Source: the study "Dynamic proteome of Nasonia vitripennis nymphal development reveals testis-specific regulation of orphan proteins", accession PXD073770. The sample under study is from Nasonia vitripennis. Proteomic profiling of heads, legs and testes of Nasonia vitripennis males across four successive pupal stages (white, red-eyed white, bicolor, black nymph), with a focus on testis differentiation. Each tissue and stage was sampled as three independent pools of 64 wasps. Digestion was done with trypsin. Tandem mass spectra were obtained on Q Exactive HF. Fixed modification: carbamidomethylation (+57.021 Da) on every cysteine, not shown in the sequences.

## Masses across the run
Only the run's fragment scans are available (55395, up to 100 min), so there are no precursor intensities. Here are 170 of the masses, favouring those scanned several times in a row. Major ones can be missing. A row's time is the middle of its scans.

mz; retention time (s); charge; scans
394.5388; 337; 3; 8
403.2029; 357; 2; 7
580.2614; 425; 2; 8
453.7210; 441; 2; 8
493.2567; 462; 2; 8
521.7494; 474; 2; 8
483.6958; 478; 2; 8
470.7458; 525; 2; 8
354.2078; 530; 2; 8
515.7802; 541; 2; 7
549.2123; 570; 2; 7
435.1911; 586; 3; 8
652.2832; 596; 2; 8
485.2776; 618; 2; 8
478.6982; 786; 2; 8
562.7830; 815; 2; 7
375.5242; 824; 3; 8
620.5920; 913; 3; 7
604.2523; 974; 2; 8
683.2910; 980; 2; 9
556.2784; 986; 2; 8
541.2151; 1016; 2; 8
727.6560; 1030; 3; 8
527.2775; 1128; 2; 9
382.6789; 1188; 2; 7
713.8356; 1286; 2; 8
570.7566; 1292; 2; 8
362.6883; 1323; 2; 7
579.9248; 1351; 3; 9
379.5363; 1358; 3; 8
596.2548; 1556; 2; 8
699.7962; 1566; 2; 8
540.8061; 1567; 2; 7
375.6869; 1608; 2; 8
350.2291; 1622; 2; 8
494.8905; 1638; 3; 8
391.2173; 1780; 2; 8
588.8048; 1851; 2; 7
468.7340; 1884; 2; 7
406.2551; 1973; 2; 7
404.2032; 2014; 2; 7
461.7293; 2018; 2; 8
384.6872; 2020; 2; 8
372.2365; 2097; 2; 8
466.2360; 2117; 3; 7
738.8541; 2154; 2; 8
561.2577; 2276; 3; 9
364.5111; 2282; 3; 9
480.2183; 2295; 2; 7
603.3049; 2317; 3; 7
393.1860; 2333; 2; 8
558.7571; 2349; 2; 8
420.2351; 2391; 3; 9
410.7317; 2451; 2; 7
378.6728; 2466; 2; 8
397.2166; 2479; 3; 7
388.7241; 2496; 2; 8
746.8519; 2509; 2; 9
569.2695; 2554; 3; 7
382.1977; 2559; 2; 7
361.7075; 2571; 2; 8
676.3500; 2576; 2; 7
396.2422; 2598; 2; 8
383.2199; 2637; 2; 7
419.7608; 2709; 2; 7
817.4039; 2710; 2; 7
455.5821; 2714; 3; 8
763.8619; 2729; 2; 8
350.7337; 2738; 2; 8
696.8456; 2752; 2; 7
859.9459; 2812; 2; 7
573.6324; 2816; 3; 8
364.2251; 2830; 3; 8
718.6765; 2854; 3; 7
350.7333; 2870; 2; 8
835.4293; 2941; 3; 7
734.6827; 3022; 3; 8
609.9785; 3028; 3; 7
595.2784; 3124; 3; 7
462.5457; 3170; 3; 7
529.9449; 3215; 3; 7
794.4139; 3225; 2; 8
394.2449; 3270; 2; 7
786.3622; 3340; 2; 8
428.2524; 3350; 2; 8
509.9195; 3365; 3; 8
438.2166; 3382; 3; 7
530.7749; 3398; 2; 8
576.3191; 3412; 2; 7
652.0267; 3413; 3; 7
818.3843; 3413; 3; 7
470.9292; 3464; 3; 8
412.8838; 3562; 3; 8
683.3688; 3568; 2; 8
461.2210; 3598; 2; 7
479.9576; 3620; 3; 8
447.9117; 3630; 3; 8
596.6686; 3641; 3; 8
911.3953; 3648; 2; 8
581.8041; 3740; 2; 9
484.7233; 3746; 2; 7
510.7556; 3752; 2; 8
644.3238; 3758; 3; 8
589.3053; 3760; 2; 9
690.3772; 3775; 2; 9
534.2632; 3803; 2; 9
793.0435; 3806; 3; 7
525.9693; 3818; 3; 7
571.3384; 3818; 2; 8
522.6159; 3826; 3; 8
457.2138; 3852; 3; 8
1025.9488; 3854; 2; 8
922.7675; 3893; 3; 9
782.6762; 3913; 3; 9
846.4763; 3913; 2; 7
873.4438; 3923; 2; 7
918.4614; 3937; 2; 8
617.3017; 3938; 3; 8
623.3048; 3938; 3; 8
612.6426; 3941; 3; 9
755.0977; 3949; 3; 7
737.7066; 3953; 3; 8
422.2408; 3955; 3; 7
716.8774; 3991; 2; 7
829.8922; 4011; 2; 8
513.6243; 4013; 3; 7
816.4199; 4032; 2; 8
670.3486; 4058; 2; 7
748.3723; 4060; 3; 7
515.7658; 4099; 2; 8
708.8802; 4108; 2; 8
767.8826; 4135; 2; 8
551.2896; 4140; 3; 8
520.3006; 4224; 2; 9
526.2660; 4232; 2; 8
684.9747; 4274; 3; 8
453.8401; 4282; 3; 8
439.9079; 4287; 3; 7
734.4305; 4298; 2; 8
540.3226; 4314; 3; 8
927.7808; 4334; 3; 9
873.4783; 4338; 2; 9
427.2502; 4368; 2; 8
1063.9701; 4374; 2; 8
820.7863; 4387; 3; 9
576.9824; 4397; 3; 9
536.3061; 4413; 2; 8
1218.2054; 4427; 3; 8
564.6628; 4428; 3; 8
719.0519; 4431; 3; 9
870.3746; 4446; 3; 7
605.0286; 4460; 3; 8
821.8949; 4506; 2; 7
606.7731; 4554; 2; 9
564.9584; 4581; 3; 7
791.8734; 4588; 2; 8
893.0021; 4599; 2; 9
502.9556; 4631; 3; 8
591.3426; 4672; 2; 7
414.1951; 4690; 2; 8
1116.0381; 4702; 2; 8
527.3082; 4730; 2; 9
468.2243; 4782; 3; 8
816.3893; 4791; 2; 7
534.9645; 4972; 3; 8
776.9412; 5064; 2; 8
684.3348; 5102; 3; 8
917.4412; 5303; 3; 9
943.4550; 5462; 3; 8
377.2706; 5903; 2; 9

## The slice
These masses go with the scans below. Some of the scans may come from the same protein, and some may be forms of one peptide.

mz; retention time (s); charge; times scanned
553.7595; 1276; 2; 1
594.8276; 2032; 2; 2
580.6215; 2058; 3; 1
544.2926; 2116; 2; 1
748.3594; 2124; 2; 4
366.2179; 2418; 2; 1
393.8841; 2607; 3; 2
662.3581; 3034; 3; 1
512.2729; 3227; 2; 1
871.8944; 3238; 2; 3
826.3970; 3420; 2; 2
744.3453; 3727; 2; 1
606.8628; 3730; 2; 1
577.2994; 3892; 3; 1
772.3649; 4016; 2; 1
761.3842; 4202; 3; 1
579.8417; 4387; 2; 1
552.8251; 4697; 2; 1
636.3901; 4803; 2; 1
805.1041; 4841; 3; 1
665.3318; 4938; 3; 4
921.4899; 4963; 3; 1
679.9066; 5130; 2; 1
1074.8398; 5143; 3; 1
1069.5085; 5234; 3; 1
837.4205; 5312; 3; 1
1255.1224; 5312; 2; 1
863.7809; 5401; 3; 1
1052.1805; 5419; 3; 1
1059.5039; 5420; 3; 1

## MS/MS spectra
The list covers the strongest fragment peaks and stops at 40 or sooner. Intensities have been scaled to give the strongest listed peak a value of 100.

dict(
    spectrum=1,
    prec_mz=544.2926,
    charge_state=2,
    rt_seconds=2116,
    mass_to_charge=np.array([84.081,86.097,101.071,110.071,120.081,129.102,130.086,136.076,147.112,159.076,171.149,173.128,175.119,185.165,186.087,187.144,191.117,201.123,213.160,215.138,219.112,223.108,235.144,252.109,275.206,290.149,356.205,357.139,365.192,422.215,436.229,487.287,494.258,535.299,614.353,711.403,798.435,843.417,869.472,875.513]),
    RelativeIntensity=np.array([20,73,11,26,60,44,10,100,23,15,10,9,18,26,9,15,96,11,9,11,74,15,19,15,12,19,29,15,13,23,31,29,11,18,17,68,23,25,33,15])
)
Peptide call: AFASPPEAVAK (99%)
From: Dynein beta chain, ciliary (A0A7M7H569)
Assigned peaks:
84.08	immonium K-NH3
120.08	immonium F
129.10	y1-H2O
130.09	y1-NH3
147.11	y1
159.08	internal AS
191.12	a2
201.12	y2-NH3
219.11	b2
290.15	b3
356.21	y7++
494.26	internal PPEAV
614.35	y6
711.40	y7
798.44	y8
869.47	y9

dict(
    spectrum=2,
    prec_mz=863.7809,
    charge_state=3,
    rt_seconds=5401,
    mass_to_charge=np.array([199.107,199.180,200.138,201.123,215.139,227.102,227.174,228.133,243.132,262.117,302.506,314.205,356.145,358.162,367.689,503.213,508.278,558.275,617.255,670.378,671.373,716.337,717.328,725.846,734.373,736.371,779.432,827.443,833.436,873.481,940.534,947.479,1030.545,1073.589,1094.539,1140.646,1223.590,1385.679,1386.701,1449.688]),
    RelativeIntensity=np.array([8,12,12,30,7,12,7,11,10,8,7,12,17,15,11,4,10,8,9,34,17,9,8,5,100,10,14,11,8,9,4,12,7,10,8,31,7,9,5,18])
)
Peptide call: SIIEDLLDKLPEEFNVPELM(+15.99)TK (99%)
From: Dynein beta chain, ciliary (A0A7M7H569)
Assigned peaks:
199.11	internal PE-CO
199.18	internal II-CO
201.12	b2
215.14	internal IE-CO
227.10	internal PE
227.17	internal II
243.13	internal IE
262.12	internal FN
314.21	b3
356.15	internal PEE
358.16	internal IED
367.69	y6++
503.21	internal PEEF
508.28	y4
558.28	b5
617.26	internal PEEFN
670.38	y6-CH4SO
716.34	y12-H2O++
734.37	y6
833.44	y7
947.48	y8
1094.54	y9
1140.65	b10
1223.59	y10
1449.69	y12

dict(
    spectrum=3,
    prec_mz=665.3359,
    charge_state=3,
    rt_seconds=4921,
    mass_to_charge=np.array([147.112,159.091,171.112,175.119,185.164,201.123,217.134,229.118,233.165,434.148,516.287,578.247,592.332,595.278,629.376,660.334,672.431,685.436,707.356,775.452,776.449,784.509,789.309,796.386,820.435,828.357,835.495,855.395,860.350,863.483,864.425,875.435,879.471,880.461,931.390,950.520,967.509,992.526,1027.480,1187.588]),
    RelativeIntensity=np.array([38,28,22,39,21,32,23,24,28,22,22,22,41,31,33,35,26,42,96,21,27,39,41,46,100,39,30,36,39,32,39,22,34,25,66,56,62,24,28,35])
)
Peptide call: FPTGGSIFGYFIDSETKK (99%)
From: Dynein beta chain, ciliary (A0A7M7H569)
Assigned peaks:
147.11	y1
217.13	a2
592.33	y5
660.33	b7
707.36	y6
820.44	y7
864.43	b9
875.44	y16++
967.51	y8
1027.48	b10
1187.59	y10
Probably co-isolated: THNLEPYFESFINNLR (3+, m/z 665.33): y1 175.12, y4 516.29, b5 595.28, y5 629.38, b7 855.40

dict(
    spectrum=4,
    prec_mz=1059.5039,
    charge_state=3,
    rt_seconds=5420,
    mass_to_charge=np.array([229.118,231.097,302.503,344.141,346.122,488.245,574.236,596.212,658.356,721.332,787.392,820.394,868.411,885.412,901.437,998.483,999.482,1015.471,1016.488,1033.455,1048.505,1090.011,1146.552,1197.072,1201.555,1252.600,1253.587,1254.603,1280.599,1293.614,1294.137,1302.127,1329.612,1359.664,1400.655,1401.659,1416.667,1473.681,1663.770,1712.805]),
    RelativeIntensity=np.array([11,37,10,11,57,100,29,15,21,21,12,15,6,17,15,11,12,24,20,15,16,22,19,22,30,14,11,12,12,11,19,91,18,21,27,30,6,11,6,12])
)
Peptide call: TEDLDPLTLLTDDAQIAQWNNEGLPTDR, carrying a sodium ion in place of a proton (+21.982 Da) at an undetermined site (90%)
From: Dynein beta chain, ciliary (A0A7M7H569)
Assigned peaks:
229.12	internal DL
231.10	b2
346.12	b3
488.25	y4
574.24	b5
658.36	y6
787.39	y7
885.41	b8
901.44	y8
1015.47	y9
1033.46	y18++
1090.01	y19++
1146.55	y20++
1197.07	y21++
1201.56	y10
1293.61	y23-NH3++
1302.13	y23++
1329.61	y11
1359.66	y24++
1400.66	y12
1401.66	y12 iso1
1473.68	y26++
1663.77	b15
1712.81	y15

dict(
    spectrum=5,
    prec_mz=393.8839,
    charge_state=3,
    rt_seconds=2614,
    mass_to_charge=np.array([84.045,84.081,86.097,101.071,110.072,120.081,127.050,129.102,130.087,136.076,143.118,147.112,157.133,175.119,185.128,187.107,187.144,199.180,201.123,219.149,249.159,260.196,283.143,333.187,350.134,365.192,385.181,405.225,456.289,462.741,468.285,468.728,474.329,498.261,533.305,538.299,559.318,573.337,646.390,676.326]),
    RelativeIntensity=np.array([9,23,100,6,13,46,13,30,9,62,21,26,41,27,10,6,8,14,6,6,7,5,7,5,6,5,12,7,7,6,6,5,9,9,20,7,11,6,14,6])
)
Peptide call: ALADYLETKR (99%)
From: Dynein beta chain, ciliary (A0A7M7H569)
Assigned peaks:
84.05	immonium E-H2O
84.08	immonium K-NH3
86.10	immonium L/I
136.08	immonium Y
157.13	a2
175.12	y1
185.13	b2
350.13	internal ADY
405.23	y6++
462.74	y7++
498.26	y8++
533.31	y4
646.39	y5

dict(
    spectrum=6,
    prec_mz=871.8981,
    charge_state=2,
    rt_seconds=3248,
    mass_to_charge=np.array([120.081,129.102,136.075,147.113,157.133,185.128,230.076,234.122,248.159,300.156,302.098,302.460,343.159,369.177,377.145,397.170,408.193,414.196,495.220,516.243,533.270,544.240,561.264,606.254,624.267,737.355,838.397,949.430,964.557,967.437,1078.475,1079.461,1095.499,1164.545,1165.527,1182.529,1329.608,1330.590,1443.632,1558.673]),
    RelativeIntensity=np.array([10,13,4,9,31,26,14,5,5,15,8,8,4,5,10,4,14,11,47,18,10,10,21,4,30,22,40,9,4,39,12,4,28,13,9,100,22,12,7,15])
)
Peptide call: ALDNFSQETLESCTK (99%)
From: Dynein beta chain, ciliary (A0A7M7H569)
Assigned peaks:
120.08	immonium F
129.10	y1-H2O
147.11	y1
157.13	a2
185.13	b2
230.08	internal DN
248.16	y2
300.16	b3
343.16	internal LDN
377.15	internal DNF
397.17	b4-NH3
408.19	y3
414.20	b4
495.22	y4
533.27	a5
544.24	b5-NH3
561.26	b5
606.25	y5-H2O
624.27	y5
737.36	y6
838.40	y7
949.43	y8-H2O
967.44	y8
1078.48	y9-NH3
1095.50	y9
1182.53	y10
1329.61	y11
1443.63	y12
1558.67	y13

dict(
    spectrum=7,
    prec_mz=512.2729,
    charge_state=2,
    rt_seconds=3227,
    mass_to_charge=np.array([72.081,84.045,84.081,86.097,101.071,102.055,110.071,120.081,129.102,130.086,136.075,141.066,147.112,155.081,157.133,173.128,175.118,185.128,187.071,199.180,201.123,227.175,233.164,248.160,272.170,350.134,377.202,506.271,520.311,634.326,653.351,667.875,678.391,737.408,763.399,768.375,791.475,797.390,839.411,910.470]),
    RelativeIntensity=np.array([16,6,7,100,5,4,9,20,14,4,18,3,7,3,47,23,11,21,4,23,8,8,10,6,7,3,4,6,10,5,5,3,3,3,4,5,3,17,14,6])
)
Peptide call: ALADYLETK (99%)
From: Dynein beta chain, ciliary (A0A7M7H569)
Assigned peaks:
84.05	immonium E-H2O
84.08	immonium K-NH3
86.10	immonium L/I
102.06	immonium E
129.10	y1-H2O
130.09	y1-NH3
136.08	immonium Y
147.11	y1
157.13	a2
185.13	b2
187.07	internal AD
248.16	y2
350.13	internal ADY
377.20	y3
653.35	y5
768.38	y6
839.41	y7

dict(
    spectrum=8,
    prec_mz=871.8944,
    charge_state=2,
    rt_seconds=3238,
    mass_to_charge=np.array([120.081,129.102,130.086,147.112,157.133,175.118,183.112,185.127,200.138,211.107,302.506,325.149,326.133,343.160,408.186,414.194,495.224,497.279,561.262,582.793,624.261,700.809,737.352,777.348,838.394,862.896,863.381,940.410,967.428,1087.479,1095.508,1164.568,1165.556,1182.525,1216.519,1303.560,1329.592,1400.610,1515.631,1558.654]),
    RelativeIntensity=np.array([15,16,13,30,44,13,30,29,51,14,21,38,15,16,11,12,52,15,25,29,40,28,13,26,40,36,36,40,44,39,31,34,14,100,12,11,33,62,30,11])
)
The same precursor as scan 6 and at about the same time. The peaks in common include scan 6's y5, y6, y7, y8, y9, y10, y11 and y13.
Peptide call: ALDNFSQETLESCTK (90%)
From: Dynein beta chain, ciliary (A0A7M7H569)
Assigned peaks:
120.08	immonium F
129.10	y1-H2O
130.09	y1-NH3
147.11	y1
157.13	a2
185.13	b2
408.19	y3
414.19	b4
495.22	y4
561.26	b5
624.26	y5
737.35	y6
838.39	y7
862.90	parent-H2O++
863.38	parent-NH3++
967.43	y8
1095.51	y9
1182.53	y10
1329.59	y11
1558.65	y13
Probably co-isolated: QVDPSEFYCQNEVK (2+, m/z 871.89): b3 343.16, y6 777.35, y7 940.41, y8 1087.48, y9 1216.52, y10 1303.56, y11 1400.61, y12 1515.63

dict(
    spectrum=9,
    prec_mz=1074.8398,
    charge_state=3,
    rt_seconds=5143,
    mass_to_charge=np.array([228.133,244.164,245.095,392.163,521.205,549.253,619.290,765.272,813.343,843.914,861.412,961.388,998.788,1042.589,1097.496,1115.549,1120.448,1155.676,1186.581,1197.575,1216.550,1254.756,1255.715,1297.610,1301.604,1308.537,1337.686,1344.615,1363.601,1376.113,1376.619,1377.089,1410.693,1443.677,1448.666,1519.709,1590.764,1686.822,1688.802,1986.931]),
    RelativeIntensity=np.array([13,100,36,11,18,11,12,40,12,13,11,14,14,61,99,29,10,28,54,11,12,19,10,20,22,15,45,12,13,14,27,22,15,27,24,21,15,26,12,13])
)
Peptide call: NIPM(+15.99)FEEDPVFAEPIIFCHFAEGVGDPK isolated at M+1 (90%)
From: Dynein beta chain, ciliary (A0A7M7H569)
Assigned peaks:
228.13	b2
244.16	y2
392.16	internal PM(+15.99)F
521.21	internal PM(+15.99)FE
619.29	b5
765.27	internal PM(+15.99)FEED
843.91	y15++
998.79	y26+++
1115.55	y20++
1363.60	y12
1686.82	y15

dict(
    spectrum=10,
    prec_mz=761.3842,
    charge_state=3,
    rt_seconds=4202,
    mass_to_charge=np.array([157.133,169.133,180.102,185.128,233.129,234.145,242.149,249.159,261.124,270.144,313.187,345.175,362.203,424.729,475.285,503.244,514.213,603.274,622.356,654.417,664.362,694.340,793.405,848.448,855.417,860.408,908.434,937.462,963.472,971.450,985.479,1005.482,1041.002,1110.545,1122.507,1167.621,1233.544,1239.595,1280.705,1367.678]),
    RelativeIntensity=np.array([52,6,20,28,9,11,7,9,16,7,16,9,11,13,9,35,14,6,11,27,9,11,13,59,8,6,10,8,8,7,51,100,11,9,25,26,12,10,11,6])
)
Peptide call: AIQPYINDKEFDPEFIQSK (99%)
From: Dynein beta chain, ciliary (A0A7M7H569)
Assigned peaks:
157.13	a2
185.13	b2
233.13	internal PY-CO
234.15	y2
242.15	internal IQ
261.12	internal PY
313.19	b3
345.18	y3-NH3
362.20	y3
424.73	y7++
475.29	y4
603.27	internal PYIND
622.36	y5
848.45	y7
855.42	y14++
963.47	y8
985.48	y16++
1041.00	y17-NH3++
1110.55	y9
1239.60	y10
1367.68	y11

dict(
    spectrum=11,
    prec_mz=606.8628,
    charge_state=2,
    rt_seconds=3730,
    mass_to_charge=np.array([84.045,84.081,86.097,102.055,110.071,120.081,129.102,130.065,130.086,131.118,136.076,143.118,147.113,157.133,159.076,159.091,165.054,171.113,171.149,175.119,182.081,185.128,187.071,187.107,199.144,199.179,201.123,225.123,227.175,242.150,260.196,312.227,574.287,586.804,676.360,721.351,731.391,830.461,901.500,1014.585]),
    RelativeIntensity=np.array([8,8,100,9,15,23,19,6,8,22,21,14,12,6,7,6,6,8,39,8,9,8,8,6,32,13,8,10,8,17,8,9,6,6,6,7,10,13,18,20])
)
Peptide call: VVLAVQEVDLK (99%)
From: Dynein beta chain, ciliary (A0A7M7H569)
Assigned peaks:
84.05	immonium E-H2O
84.08	immonium K-NH3
86.10	immonium L/I
102.06	immonium E
129.10	y1-H2O
130.09	y1-NH3
143.12	internal AV-CO
147.11	y1
157.13	internal LA-CO
171.11	internal AV
171.15	a2
185.13	internal LA
199.14	b2
260.20	y2
312.23	b3
731.39	y6
830.46	y7
901.50	y8
1014.59	y9

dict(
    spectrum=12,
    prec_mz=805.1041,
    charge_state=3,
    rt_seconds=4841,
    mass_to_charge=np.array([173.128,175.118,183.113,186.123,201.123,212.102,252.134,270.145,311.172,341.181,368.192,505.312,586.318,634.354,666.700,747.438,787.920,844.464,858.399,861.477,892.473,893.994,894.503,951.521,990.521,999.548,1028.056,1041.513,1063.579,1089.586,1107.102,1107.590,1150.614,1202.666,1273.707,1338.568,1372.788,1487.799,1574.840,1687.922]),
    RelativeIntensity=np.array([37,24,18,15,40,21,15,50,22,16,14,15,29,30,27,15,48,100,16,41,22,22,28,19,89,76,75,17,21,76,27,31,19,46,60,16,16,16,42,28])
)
Peptide call: LSSAGPNVLSDVALVENLETTKR (99%)
From: Dynein beta chain, ciliary (A0A7M7H569)
Assigned peaks:
173.13	a2
175.12	y1
183.11	b2-H2O
201.12	b2
212.10	internal PN
270.15	b3-H2O
311.17	internal PNV
341.18	b4-H2O
368.19	internal GPNV
505.31	y4
634.35	y5
747.44	y6
787.92	y14++
844.46	y15++
861.48	y7
893.99	y16++
894.50	y16++ iso1
990.52	y8
999.55	y18++
1028.06	y19++
1041.51	b11
1063.58	y20++
1089.59	y9
1107.10	y21++
1150.61	y22++
1202.67	y10
1273.71	y11
1372.79	y12
1487.80	y13
1574.84	y14
1687.92	y15

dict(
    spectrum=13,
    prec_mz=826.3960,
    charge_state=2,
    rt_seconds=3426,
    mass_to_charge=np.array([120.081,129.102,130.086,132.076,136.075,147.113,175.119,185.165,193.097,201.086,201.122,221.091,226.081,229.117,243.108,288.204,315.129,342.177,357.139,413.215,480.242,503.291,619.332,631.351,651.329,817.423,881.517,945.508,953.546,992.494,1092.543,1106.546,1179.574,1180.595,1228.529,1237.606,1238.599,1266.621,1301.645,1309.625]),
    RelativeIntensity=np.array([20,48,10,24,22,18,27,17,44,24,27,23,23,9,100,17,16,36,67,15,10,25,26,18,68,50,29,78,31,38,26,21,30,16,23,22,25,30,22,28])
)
Peptide call: AENASSFQWQSQLR (99%)
From: Dynein beta chain, ciliary (A0A7M7H569)
Assigned peaks:
120.08	immonium F
175.12	y1
201.09	b2
288.20	y2
315.13	b3
503.29	y4
631.35	y5
817.42	y6
945.51	y7
1092.54	y8
1179.57	y9
1266.62	y10
Probably co-isolated: NQVAMNPSNTIFDAK (2+, m/z 825.40): y1 147.11, b2 243.11, b3 342.18, b4 413.22, y4 480.24, y10 1106.55

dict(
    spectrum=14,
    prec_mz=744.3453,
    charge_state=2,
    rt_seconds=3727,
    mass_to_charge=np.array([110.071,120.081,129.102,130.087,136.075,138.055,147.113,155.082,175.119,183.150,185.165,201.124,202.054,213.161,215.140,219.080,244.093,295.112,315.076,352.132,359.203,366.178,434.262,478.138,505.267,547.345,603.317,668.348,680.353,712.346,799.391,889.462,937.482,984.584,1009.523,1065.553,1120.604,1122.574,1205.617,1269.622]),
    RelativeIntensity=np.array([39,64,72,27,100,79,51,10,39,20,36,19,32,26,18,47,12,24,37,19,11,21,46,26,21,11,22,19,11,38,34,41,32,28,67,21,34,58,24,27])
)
Peptide call: AM(+15.99)M(+15.99)GGADQFLSSLK (99%)
From: Dynein beta chain, ciliary (A0A7M7H569)
Assigned peaks:
120.08	immonium F
129.10	y1-H2O
130.09	y1-NH3
147.11	y1
155.08	b2-CH4SO
219.08	b2
244.09	internal GAD
434.26	y4
547.35	y5
712.35	parent-CH4SO++
937.48	y8
1065.55	y10
1122.57	y11
1205.62	y12-CH4SO
1269.62	y12

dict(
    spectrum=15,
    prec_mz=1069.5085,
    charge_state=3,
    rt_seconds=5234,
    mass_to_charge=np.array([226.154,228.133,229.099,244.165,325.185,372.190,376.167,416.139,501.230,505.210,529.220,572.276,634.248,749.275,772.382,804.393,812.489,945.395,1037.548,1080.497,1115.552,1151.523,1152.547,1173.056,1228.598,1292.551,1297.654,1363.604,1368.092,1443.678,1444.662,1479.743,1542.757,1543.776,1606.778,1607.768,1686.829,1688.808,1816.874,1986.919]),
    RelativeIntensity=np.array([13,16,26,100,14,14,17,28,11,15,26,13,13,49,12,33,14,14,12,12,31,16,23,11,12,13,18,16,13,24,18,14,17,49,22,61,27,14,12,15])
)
Peptide call: NIPMFEEDPVFAEPIIFCHFAEGVGDPK isolated at M+1 (90%)
From: Dynein beta chain, ciliary (A0A7M7H569)
Assigned peaks:
226.15	y2-H2O
228.13	b2
244.17	y2
325.19	b3
376.17	internal PMF
505.21	internal PMFE
634.25	internal PMFEE
749.28	internal PMFEED
772.38	y8
1115.55	y20++
1173.06	y21++
1363.60	y12
1686.83	y15

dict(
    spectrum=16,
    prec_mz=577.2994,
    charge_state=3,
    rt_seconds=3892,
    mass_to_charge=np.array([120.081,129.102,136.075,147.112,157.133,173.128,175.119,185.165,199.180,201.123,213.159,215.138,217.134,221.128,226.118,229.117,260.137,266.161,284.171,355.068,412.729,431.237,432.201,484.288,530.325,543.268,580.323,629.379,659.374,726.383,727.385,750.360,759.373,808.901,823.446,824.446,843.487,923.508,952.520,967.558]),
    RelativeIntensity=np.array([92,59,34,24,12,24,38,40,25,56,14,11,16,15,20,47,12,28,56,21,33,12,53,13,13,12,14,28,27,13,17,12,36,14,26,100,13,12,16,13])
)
Peptide call: FTM(+15.99)NDKTTLEELLR isolated at M+3 (55%)
From: Dynein beta chain, ciliary (A0A7M7H569), if the peptide is right
Assigned peaks:
120.08	immonium F
175.12	y1
221.13	a2
530.33	y4
659.37	y5

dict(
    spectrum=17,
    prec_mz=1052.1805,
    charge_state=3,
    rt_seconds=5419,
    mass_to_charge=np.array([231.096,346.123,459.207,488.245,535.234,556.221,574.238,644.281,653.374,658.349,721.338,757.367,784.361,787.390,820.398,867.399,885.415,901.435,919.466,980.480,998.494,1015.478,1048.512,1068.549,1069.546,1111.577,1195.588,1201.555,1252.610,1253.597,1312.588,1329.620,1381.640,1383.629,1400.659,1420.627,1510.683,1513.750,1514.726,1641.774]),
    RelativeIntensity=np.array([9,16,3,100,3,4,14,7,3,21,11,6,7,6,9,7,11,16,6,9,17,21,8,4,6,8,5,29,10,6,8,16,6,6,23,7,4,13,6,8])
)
Against scan 4, this peptide measures about 21.97 Da lighter. Recurring here: scan 4's y4, y6, y7, y8, y9, y10, y11 and y12. Moved by the same mass: scan 4's b15 to 1641.77.
Peptide call: TEDLDPLTLLTDDAQIAQWNNEGLPTDR (99%)
From: Dynein beta chain, ciliary (A0A7M7H569)
Assigned peaks:
231.10	b2
346.12	b3
459.21	b4
488.25	y4
556.22	b5-H2O
574.24	b5
658.35	y6
757.37	y13++
784.36	b7
787.39	y7
867.40	b8-H2O
885.42	b8
901.44	y8
980.48	b9-H2O
998.49	b9
1015.48	y9
1111.58	b10
1201.56	y10
1312.59	y11-NH3
1329.62	y11
1383.63	y12-NH3
1400.66	y12
1641.77	b15

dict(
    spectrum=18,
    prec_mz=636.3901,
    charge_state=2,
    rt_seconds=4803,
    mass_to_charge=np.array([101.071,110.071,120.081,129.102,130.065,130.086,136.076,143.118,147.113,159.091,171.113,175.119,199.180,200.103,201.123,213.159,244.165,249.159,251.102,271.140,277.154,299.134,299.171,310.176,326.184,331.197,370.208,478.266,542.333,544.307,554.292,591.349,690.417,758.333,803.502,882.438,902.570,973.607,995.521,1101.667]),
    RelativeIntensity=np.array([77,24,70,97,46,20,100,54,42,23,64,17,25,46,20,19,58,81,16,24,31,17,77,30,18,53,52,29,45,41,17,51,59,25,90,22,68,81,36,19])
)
Peptide call: VAQAVLVLFSPK (99%)
From: Dynein beta chain, ciliary (A0A7M7H569)
Assigned peaks:
101.07	immonium Q
120.08	immonium F
129.10	y1-H2O
130.09	y1-NH3
143.12	a2
147.11	y1
171.11	b2
200.10	internal AQ
213.16	internal VL
244.17	y2
271.14	internal AQA
299.17	b3
331.20	y3
370.21	b4
478.27	y4
542.33	y10-H2O++
591.35	y5
690.42	y6
803.50	y7
902.57	y8
973.61	y9
1101.67	y10

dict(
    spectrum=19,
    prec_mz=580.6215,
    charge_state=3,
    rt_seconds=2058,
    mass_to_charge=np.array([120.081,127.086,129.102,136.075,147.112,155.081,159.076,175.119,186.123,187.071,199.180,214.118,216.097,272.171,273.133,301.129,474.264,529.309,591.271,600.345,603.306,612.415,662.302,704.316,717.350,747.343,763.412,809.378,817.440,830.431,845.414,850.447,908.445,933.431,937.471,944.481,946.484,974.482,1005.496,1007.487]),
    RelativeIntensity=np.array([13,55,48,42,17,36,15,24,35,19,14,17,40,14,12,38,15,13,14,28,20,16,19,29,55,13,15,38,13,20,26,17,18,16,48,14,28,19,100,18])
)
Peptide call: YHFGQAVSSYAEKPR (99%)
From: Dynein beta chain, ciliary (A0A7M7H569)
Assigned peaks:
120.08	immonium F
136.08	immonium Y
175.12	y1
272.17	y2
273.13	a2
301.13	b2
529.31	y4
600.35	y5
704.32	b6
763.41	y6
850.45	y7
937.47	y8
Probably co-isolated: ADGSLNEDALR (2+, m/z 580.78): b2 187.07, y4 474.26, y5 603.31, y6 717.35, y7 830.43

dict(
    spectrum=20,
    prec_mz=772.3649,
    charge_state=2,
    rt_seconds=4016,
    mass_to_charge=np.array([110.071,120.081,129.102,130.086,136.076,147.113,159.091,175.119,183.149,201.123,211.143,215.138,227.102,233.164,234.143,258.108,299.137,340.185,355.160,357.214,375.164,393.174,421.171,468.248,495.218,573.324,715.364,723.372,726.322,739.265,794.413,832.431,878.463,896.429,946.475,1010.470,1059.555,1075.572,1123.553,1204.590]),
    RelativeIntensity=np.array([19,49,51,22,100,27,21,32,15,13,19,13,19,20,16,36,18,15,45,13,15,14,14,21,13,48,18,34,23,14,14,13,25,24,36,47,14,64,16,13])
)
Peptide call: EGAYINGLFM(+15.99)EGAR (90%)
From: Dynein beta chain, ciliary (A0A7M7H569)
Assigned peaks:
120.08	immonium F
136.08	immonium Y
175.12	y1
258.11	b3
393.17	a4
421.17	b4
726.32	y6
832.43	y8-CH4SO
896.43	y8
946.48	y9-CH4SO
1010.47	y9
1059.56	y10-CH4SO
1123.55	y10

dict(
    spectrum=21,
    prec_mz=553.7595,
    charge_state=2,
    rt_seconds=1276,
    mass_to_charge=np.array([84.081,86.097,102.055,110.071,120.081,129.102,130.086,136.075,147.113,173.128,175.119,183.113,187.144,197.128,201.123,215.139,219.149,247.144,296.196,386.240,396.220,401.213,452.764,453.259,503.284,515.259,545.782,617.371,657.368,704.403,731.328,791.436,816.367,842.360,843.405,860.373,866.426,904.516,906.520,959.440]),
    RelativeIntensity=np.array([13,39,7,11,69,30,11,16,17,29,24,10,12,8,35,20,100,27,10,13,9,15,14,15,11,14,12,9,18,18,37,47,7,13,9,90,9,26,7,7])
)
Peptide call: FVESENPER (99%)
From: Dynein beta chain, ciliary (A0A7M7H569)
Assigned peaks:
102.06	immonium E
120.08	immonium F
175.12	y1
219.15	a2
247.14	b2
401.21	y3
515.26	y4
731.33	y6
842.36	y7-H2O
860.37	y7
959.44	y8

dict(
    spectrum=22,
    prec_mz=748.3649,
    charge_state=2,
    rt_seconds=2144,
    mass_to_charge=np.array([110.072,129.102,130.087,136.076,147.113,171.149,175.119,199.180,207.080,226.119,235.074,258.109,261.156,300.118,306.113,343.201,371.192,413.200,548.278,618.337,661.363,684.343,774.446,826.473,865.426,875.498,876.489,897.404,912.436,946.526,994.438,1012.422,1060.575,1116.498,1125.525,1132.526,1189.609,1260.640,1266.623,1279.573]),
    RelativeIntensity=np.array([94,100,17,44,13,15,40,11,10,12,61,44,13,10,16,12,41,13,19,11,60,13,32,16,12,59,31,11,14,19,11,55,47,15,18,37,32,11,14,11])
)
Peptide call: M(+15.99)SAENATILTNSAR isolated at M+1 (99%)
From: Dynein beta chain, ciliary (A0A7M7H569)
Assigned peaks:
175.12	y1
207.08	a2
235.07	b2
306.11	b3
548.28	y5
661.36	y6
774.45	y7
875.50	y8
946.53	y9
1060.58	y10
1189.61	y11
1260.64	y12

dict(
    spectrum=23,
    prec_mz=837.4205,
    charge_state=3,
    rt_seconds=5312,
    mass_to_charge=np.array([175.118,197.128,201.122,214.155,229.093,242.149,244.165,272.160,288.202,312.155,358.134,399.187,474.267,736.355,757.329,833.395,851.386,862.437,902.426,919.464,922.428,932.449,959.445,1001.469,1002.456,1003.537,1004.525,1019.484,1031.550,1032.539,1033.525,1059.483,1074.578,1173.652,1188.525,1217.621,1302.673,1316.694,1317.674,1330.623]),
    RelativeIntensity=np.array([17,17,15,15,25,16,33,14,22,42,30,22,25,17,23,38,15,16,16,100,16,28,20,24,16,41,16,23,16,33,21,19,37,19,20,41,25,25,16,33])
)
Peptide call: YPFDPNVVSPVDFLGNSSWAGIK isolated at M+1 (90%)
From: Dynein beta chain, ciliary (A0A7M7H569)
Assigned peaks:
242.15	internal AGI
312.16	internal PVD
399.19	internal SPVD
833.40	b7
862.44	y8
902.43	y9-NH3
919.46	y9
932.45	b8
1001.47	b9-H2O
1002.46	b9-NH3
1019.48	b9
1032.54	y10
1330.62	b12

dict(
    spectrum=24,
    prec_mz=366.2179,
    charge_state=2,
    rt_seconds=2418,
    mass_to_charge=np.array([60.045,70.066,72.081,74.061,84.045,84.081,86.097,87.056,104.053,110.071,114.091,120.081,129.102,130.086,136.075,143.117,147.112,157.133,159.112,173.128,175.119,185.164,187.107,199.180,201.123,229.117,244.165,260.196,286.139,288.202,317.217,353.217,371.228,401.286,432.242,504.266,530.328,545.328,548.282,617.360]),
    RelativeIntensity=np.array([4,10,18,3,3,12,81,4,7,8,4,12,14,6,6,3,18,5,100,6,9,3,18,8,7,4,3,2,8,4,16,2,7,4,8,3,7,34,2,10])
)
Peptide call: SVLDGIK (99%)
From: Dynein beta chain, ciliary (A0A7M7H569)
Assigned peaks:
60.05	a1
72.08	immonium V
84.08	immonium K-NH3
86.10	immonium L/I
129.10	y1-H2O
130.09	y1-NH3
147.11	y1
159.11	a2
187.11	b2
201.12	internal LD-CO
229.12	internal LD
260.20	y2
286.14	internal LDG
317.22	y3
432.24	y4
545.33	y5

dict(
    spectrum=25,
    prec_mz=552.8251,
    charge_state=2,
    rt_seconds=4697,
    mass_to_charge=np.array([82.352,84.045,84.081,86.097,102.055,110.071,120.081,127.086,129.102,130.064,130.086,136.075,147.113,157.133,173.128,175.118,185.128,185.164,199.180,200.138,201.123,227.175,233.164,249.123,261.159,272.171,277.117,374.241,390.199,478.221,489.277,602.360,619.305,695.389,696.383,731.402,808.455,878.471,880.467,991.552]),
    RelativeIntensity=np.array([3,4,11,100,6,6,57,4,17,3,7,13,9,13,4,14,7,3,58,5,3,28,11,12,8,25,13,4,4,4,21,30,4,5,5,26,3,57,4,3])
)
Peptide call: LLFEISNLR (90%); alternatively LIFEISNLR (5%)
The sequence fits with Ile and with Leu.
From: Dynein beta chain, ciliary (A0A7M7H569)
Assigned peaks (top candidate):
84.05	immonium E-H2O
86.10	immonium L/I
102.06	immonium E
120.08	immonium F
173.13	internal IS-CO
175.12	y1
199.18	a2
201.12	internal IS
227.18	b2
233.16	internal LF-CO
249.12	internal FE-CO
261.16	internal LF
277.12	internal FE
374.24	b3
390.20	internal LFE
489.28	y4
602.36	y5
731.40	y6
878.47	y7
991.55	y8

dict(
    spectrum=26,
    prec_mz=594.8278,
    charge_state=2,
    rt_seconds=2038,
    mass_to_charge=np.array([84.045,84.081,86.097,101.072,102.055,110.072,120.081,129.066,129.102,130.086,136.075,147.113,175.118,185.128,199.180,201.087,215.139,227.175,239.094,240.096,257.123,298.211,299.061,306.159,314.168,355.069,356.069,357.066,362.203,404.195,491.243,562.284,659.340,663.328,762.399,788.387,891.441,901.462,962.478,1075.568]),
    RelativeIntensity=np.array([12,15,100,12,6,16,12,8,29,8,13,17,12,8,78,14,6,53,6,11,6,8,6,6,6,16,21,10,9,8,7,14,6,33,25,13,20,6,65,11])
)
Peptide call: ILAEVTAENTK (99%)
From: Dynein beta chain, ciliary (A0A7M7H569)
Assigned peaks:
84.05	immonium E-H2O
84.08	immonium K-NH3
86.10	immonium L/I
102.06	immonium E
129.10	y1-H2O
130.09	y1-NH3
147.11	y1
185.13	internal LA
199.18	a2
201.09	internal AE
227.18	b2
298.21	b3
314.17	internal LAE
362.20	y3
491.24	y4
562.28	y5
663.33	y6
762.40	y7
891.44	y8
962.48	y9
1075.57	y10

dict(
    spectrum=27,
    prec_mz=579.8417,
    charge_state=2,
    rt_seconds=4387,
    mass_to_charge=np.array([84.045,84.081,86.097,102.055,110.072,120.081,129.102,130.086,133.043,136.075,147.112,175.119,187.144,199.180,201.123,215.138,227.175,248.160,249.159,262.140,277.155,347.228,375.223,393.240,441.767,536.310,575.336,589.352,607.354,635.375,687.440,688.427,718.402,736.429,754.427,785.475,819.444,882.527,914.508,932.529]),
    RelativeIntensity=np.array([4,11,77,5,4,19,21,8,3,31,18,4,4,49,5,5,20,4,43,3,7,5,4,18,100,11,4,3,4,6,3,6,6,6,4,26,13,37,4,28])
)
Peptide call: YIPPLLDVTK (99%)
From: Dynein beta chain, ciliary (A0A7M7H569)
Assigned peaks:
84.08	immonium K-NH3
86.10	immonium L/I
129.10	y1-H2O
130.09	y1-NH3
136.08	immonium Y
147.11	y1
199.18	internal LL-CO
201.12	internal VT
227.18	internal LL
248.16	y2
249.16	a2
277.16	b2
347.23	y3
393.24	y7++
441.77	y8++
536.31	internal PPLLD
575.34	y5
635.38	internal PPLLDV
688.43	y6
785.48	y7
882.53	y8

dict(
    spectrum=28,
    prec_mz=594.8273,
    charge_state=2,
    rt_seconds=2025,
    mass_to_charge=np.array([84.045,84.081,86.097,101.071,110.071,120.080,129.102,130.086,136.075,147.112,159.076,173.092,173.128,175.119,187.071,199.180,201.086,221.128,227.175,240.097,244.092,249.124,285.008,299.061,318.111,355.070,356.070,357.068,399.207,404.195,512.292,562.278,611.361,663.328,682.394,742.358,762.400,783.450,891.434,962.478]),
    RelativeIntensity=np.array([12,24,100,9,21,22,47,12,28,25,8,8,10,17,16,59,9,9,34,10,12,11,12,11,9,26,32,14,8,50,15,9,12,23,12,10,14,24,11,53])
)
Same precursor as scan 26 and at about the same time. The peaks in common include scan 26's b2, y1, y5, y6, y7, y8 and y9.
Peptide call: ILAEVTAENTK (99%)
From: Dynein beta chain, ciliary (A0A7M7H569)
Assigned peaks:
84.05	immonium E-H2O
84.08	immonium K-NH3
86.10	immonium L/I
129.10	y1-H2O
130.09	y1-NH3
147.11	y1
199.18	a2
227.18	b2
562.28	y5
663.33	y6
762.40	y7
891.43	y8
962.48	y9

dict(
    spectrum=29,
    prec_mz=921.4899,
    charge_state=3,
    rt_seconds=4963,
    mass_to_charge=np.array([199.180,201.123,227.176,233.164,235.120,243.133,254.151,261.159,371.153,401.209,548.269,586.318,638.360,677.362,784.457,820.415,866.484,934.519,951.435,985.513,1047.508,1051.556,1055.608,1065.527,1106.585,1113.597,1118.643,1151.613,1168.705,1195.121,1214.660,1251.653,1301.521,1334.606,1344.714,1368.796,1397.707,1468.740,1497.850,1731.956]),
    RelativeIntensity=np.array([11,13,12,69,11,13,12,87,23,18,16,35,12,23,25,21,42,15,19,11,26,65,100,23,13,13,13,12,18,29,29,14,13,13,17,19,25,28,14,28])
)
Peptide call: LFISAEPSADPHESIIPQGILESAIK (90%)
From: Dynein beta chain, ciliary (A0A7M7H569)
Assigned peaks:
199.18	internal II-CO
201.12	y4-NH3++
227.18	internal II
233.16	a2
235.12	internal PH
243.13	internal LE
261.16	b2
371.15	internal PSAD
677.36	internal PHESII
866.48	y16++
1051.56	y20++
1055.61	y10
1195.12	y23++
1251.65	y24++
1368.80	y13
1497.85	y14
1731.96	y16

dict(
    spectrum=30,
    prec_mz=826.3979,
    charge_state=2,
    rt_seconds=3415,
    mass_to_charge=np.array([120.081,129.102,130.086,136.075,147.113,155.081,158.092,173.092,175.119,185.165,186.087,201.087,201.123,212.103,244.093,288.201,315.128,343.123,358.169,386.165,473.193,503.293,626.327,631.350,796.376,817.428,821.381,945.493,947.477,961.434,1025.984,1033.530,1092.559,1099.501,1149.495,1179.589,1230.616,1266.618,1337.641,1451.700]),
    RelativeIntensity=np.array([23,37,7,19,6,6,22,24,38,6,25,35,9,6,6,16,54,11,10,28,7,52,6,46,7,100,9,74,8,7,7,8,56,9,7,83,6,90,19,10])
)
The same precursor as scan 13 and at about the same time. Shared peaks include scan 13's y2, y4, y5, y6, y7, y8, y9 and y10.
Peptide call: AENASSFQWQSQLR (99%)
From: Dynein beta chain, ciliary (A0A7M7H569)
Assigned peaks:
120.08	immonium F
158.09	y1-NH3
173.09	a2
175.12	y1
186.09	internal NA
201.09	b2
244.09	internal EN
288.20	y2
315.13	b3
358.17	a4
386.17	b4
473.19	b5
503.29	y4
631.35	y5
817.43	y6
945.49	y7
1092.56	y8
1149.50	b10
1179.59	y9
1266.62	y10
1337.64	y11
1451.70	y12

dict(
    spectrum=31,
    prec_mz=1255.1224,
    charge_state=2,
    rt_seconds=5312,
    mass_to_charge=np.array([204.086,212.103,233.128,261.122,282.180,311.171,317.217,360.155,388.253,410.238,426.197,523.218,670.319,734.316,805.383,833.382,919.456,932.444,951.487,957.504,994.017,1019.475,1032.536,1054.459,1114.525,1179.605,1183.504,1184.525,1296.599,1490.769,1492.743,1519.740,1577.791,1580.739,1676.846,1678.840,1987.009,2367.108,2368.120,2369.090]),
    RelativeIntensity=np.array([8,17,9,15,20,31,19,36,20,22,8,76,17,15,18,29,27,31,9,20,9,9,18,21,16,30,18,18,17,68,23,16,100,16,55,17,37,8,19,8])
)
Peptide call: YPFDPNVVSPVDFLGNSSWAGIK (99%)
From: Dynein beta chain, ciliary (A0A7M7H569)
Assigned peaks:
212.10	internal PN
233.13	a2
261.12	b2
311.17	internal PNV
317.22	y3
360.16	internal PFD
388.25	y4
410.24	internal PNVV
426.20	internal DPNV
523.22	b4
670.32	internal PFDPNV
734.32	b6
805.38	a7
833.38	b7
919.46	y9
932.44	b8
994.02	y19++
1019.48	b9
1032.54	y10
1179.61	y11
1490.77	y14
1577.79	y15
1676.85	y16
1987.01	y19

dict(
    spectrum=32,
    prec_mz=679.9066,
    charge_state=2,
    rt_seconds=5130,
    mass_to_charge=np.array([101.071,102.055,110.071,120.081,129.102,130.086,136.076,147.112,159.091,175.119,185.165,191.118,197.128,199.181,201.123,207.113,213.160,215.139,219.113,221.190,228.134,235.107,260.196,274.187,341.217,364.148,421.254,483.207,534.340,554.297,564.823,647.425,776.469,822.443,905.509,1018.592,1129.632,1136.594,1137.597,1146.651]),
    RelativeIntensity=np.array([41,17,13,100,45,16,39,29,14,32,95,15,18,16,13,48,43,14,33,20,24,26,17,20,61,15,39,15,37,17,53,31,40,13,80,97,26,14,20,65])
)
Peptide call: IVQLEELLFVR (99%)
From: Dynein beta chain, ciliary (A0A7M7H569)
Assigned peaks:
101.07	immonium Q
102.06	immonium E
120.08	immonium F
175.12	y1
185.17	a2
213.16	b2
228.13	internal VQ
274.19	y2
341.22	b3
421.25	y3
534.34	y4
564.82	y9-H2O++
647.43	y5
776.47	y6
905.51	y7
1018.59	y8
1129.63	y9-NH3
1146.65	y9

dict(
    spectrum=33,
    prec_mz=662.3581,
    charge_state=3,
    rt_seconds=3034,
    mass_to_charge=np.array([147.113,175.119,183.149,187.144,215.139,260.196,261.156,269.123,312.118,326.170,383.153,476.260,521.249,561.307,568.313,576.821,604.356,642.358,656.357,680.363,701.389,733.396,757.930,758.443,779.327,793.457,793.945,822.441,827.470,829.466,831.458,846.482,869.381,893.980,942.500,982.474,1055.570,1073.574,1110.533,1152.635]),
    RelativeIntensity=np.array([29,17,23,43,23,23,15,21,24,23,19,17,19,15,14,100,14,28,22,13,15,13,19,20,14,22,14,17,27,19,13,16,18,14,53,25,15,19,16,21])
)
Peptide call: QAEAALNTLNKNNLTELK (90%)
From: Dynein beta chain, ciliary (A0A7M7H569)
Assigned peaks:
147.11	y1
260.20	y2
312.12	b3-NH3
383.15	b4-NH3
656.36	parent-H2O+++
701.39	y12++
757.93	y13++
793.46	y14++
831.46	y7
1055.57	y9-H2O

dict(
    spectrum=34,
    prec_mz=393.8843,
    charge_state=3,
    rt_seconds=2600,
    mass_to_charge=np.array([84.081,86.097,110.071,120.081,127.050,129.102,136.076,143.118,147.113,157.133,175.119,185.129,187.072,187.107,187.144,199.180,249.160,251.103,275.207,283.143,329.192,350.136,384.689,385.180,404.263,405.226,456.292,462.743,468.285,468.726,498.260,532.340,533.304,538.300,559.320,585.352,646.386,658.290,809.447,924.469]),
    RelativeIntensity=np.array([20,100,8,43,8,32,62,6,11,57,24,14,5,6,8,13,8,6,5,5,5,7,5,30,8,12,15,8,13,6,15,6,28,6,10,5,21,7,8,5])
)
Same precursor as scan 5 and at about the same time. Shared peaks include that scan's b2, y1, y4, y5, y6++, y7++ and y8++.
Peptide call: ALADYLETKR (99%)
From: Dynein beta chain, ciliary (A0A7M7H569)
Assigned peaks:
84.08	immonium K-NH3
86.10	immonium L/I
136.08	immonium Y
157.13	a2
175.12	y1
185.13	b2
187.07	internal AD
350.14	internal ADY
404.26	y3
405.23	y6++
462.74	y7++
498.26	y8++
533.30	y4
646.39	y5
809.45	y6
924.47	y7

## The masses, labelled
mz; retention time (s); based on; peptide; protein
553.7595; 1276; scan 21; FVESENPER; Dynein beta chain, ciliary (A0A7M7H569)
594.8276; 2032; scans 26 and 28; ILAEVTAENTK; Dynein beta chain, ciliary (A0A7M7H569)
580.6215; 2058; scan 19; YHFGQAVSSYAEKPR; Dynein beta chain, ciliary (A0A7M7H569)
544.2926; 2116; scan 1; AFASPPEAVAK; Dynein beta chain, ciliary (A0A7M7H569)
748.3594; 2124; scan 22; M(+15.99)SAENATILTNSAR isolated at M+1; Dynein beta chain, ciliary (A0A7M7H569)
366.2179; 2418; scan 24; SVLDGIK; Dynein beta chain, ciliary (A0A7M7H569)
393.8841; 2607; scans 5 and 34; ALADYLETKR; Dynein beta chain, ciliary (A0A7M7H569)
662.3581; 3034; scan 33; QAEAALNTLNKNNLTELK; Dynein beta chain, ciliary (A0A7M7H569)
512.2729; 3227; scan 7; ALADYLETK; Dynein beta chain, ciliary (A0A7M7H569)
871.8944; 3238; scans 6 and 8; ALDNFSQETLESCTK; Dynein beta chain, ciliary (A0A7M7H569)
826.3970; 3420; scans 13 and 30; AENASSFQWQSQLR; Dynein beta chain, ciliary (A0A7M7H569)
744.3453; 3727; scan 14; AM(+15.99)M(+15.99)GGADQFLSSLK; Dynein beta chain, ciliary (A0A7M7H569)
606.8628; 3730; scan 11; VVLAVQEVDLK; Dynein beta chain, ciliary (A0A7M7H569)
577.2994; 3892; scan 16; FTM(+15.99)NDKTTLEELLR isolated at M+3 (uncertain); Dynein beta chain, ciliary (A0A7M7H569), if the peptide is right
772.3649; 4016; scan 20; EGAYINGLFM(+15.99)EGAR; Dynein beta chain, ciliary (A0A7M7H569)
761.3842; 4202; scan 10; AIQPYINDKEFDPEFIQSK; Dynein beta chain, ciliary (A0A7M7H569)
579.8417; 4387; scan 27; YIPPLLDVTK; Dynein beta chain, ciliary (A0A7M7H569)
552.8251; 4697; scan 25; LLFEISNLR; Dynein beta chain, ciliary (A0A7M7H569)
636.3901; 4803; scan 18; VAQAVLVLFSPK; Dynein beta chain, ciliary (A0A7M7H569)
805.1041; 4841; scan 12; LSSAGPNVLSDVALVENLETTKR; Dynein beta chain, ciliary (A0A7M7H569)
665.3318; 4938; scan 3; FPTGGSIFGYFIDSETKK; Dynein beta chain, ciliary (A0A7M7H569)
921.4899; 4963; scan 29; LFISAEPSADPHESIIPQGILESAIK; Dynein beta chain, ciliary (A0A7M7H569)
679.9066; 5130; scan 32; IVQLEELLFVR; Dynein beta chain, ciliary (A0A7M7H569)
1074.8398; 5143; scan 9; NIPM(+15.99)FEEDPVFAEPIIFCHFAEGVGDPK isolated at M+1; Dynein beta chain, ciliary (A0A7M7H569)
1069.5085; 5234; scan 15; NIPMFEEDPVFAEPIIFCHFAEGVGDPK isolated at M+1; Dynein beta chain, ciliary (A0A7M7H569)
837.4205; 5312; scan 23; YPFDPNVVSPVDFLGNSSWAGIK isolated at M+1; Dynein beta chain, ciliary (A0A7M7H569)
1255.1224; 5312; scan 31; YPFDPNVVSPVDFLGNSSWAGIK; Dynein beta chain, ciliary (A0A7M7H569)
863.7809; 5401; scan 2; SIIEDLLDKLPEEFNVPELM(+15.99)TK; Dynein beta chain, ciliary (A0A7M7H569)
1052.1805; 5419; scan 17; TEDLDPLTLLTDDAQIAQWNNEGLPTDR; Dynein beta chain, ciliary (A0A7M7H569)
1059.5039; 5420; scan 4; TEDLDPLTLLTDDAQIAQWNNEGLPTDR + a sodium ion in place of a proton (+21.982 Da) (site open); Dynein beta chain, ciliary (A0A7M7H569)

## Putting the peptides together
- Scans 1, 2, 3, 4, 5, 6, 7, 8, 9, 10, 11, 12, 13, 14, 15, 17, 18, 19, 20, 21, 22, 23, 24, 25, 26, 27, 28, 29, 30, 31, 32, 33 and 34: 26 peptides of Dynein beta chain, ciliary (A0A7M7H569). These scans cover residues 1645-1654, 1748-1762, 1853-1866, 1996-2002, 2189-2199, 2319-2327, 2375-2384, 2465-2482, 2794-2821, 3142-3152, 3161-3171, 3213-3253, 3267-3280, 3294-3312, 3474-3515, 3681-3703, 3834-3856, 3881-3889, 4042-4067, 4083-4097, 4277-4298 and 4448-4461 of its 4540 residues. Scan 16 may belong here too.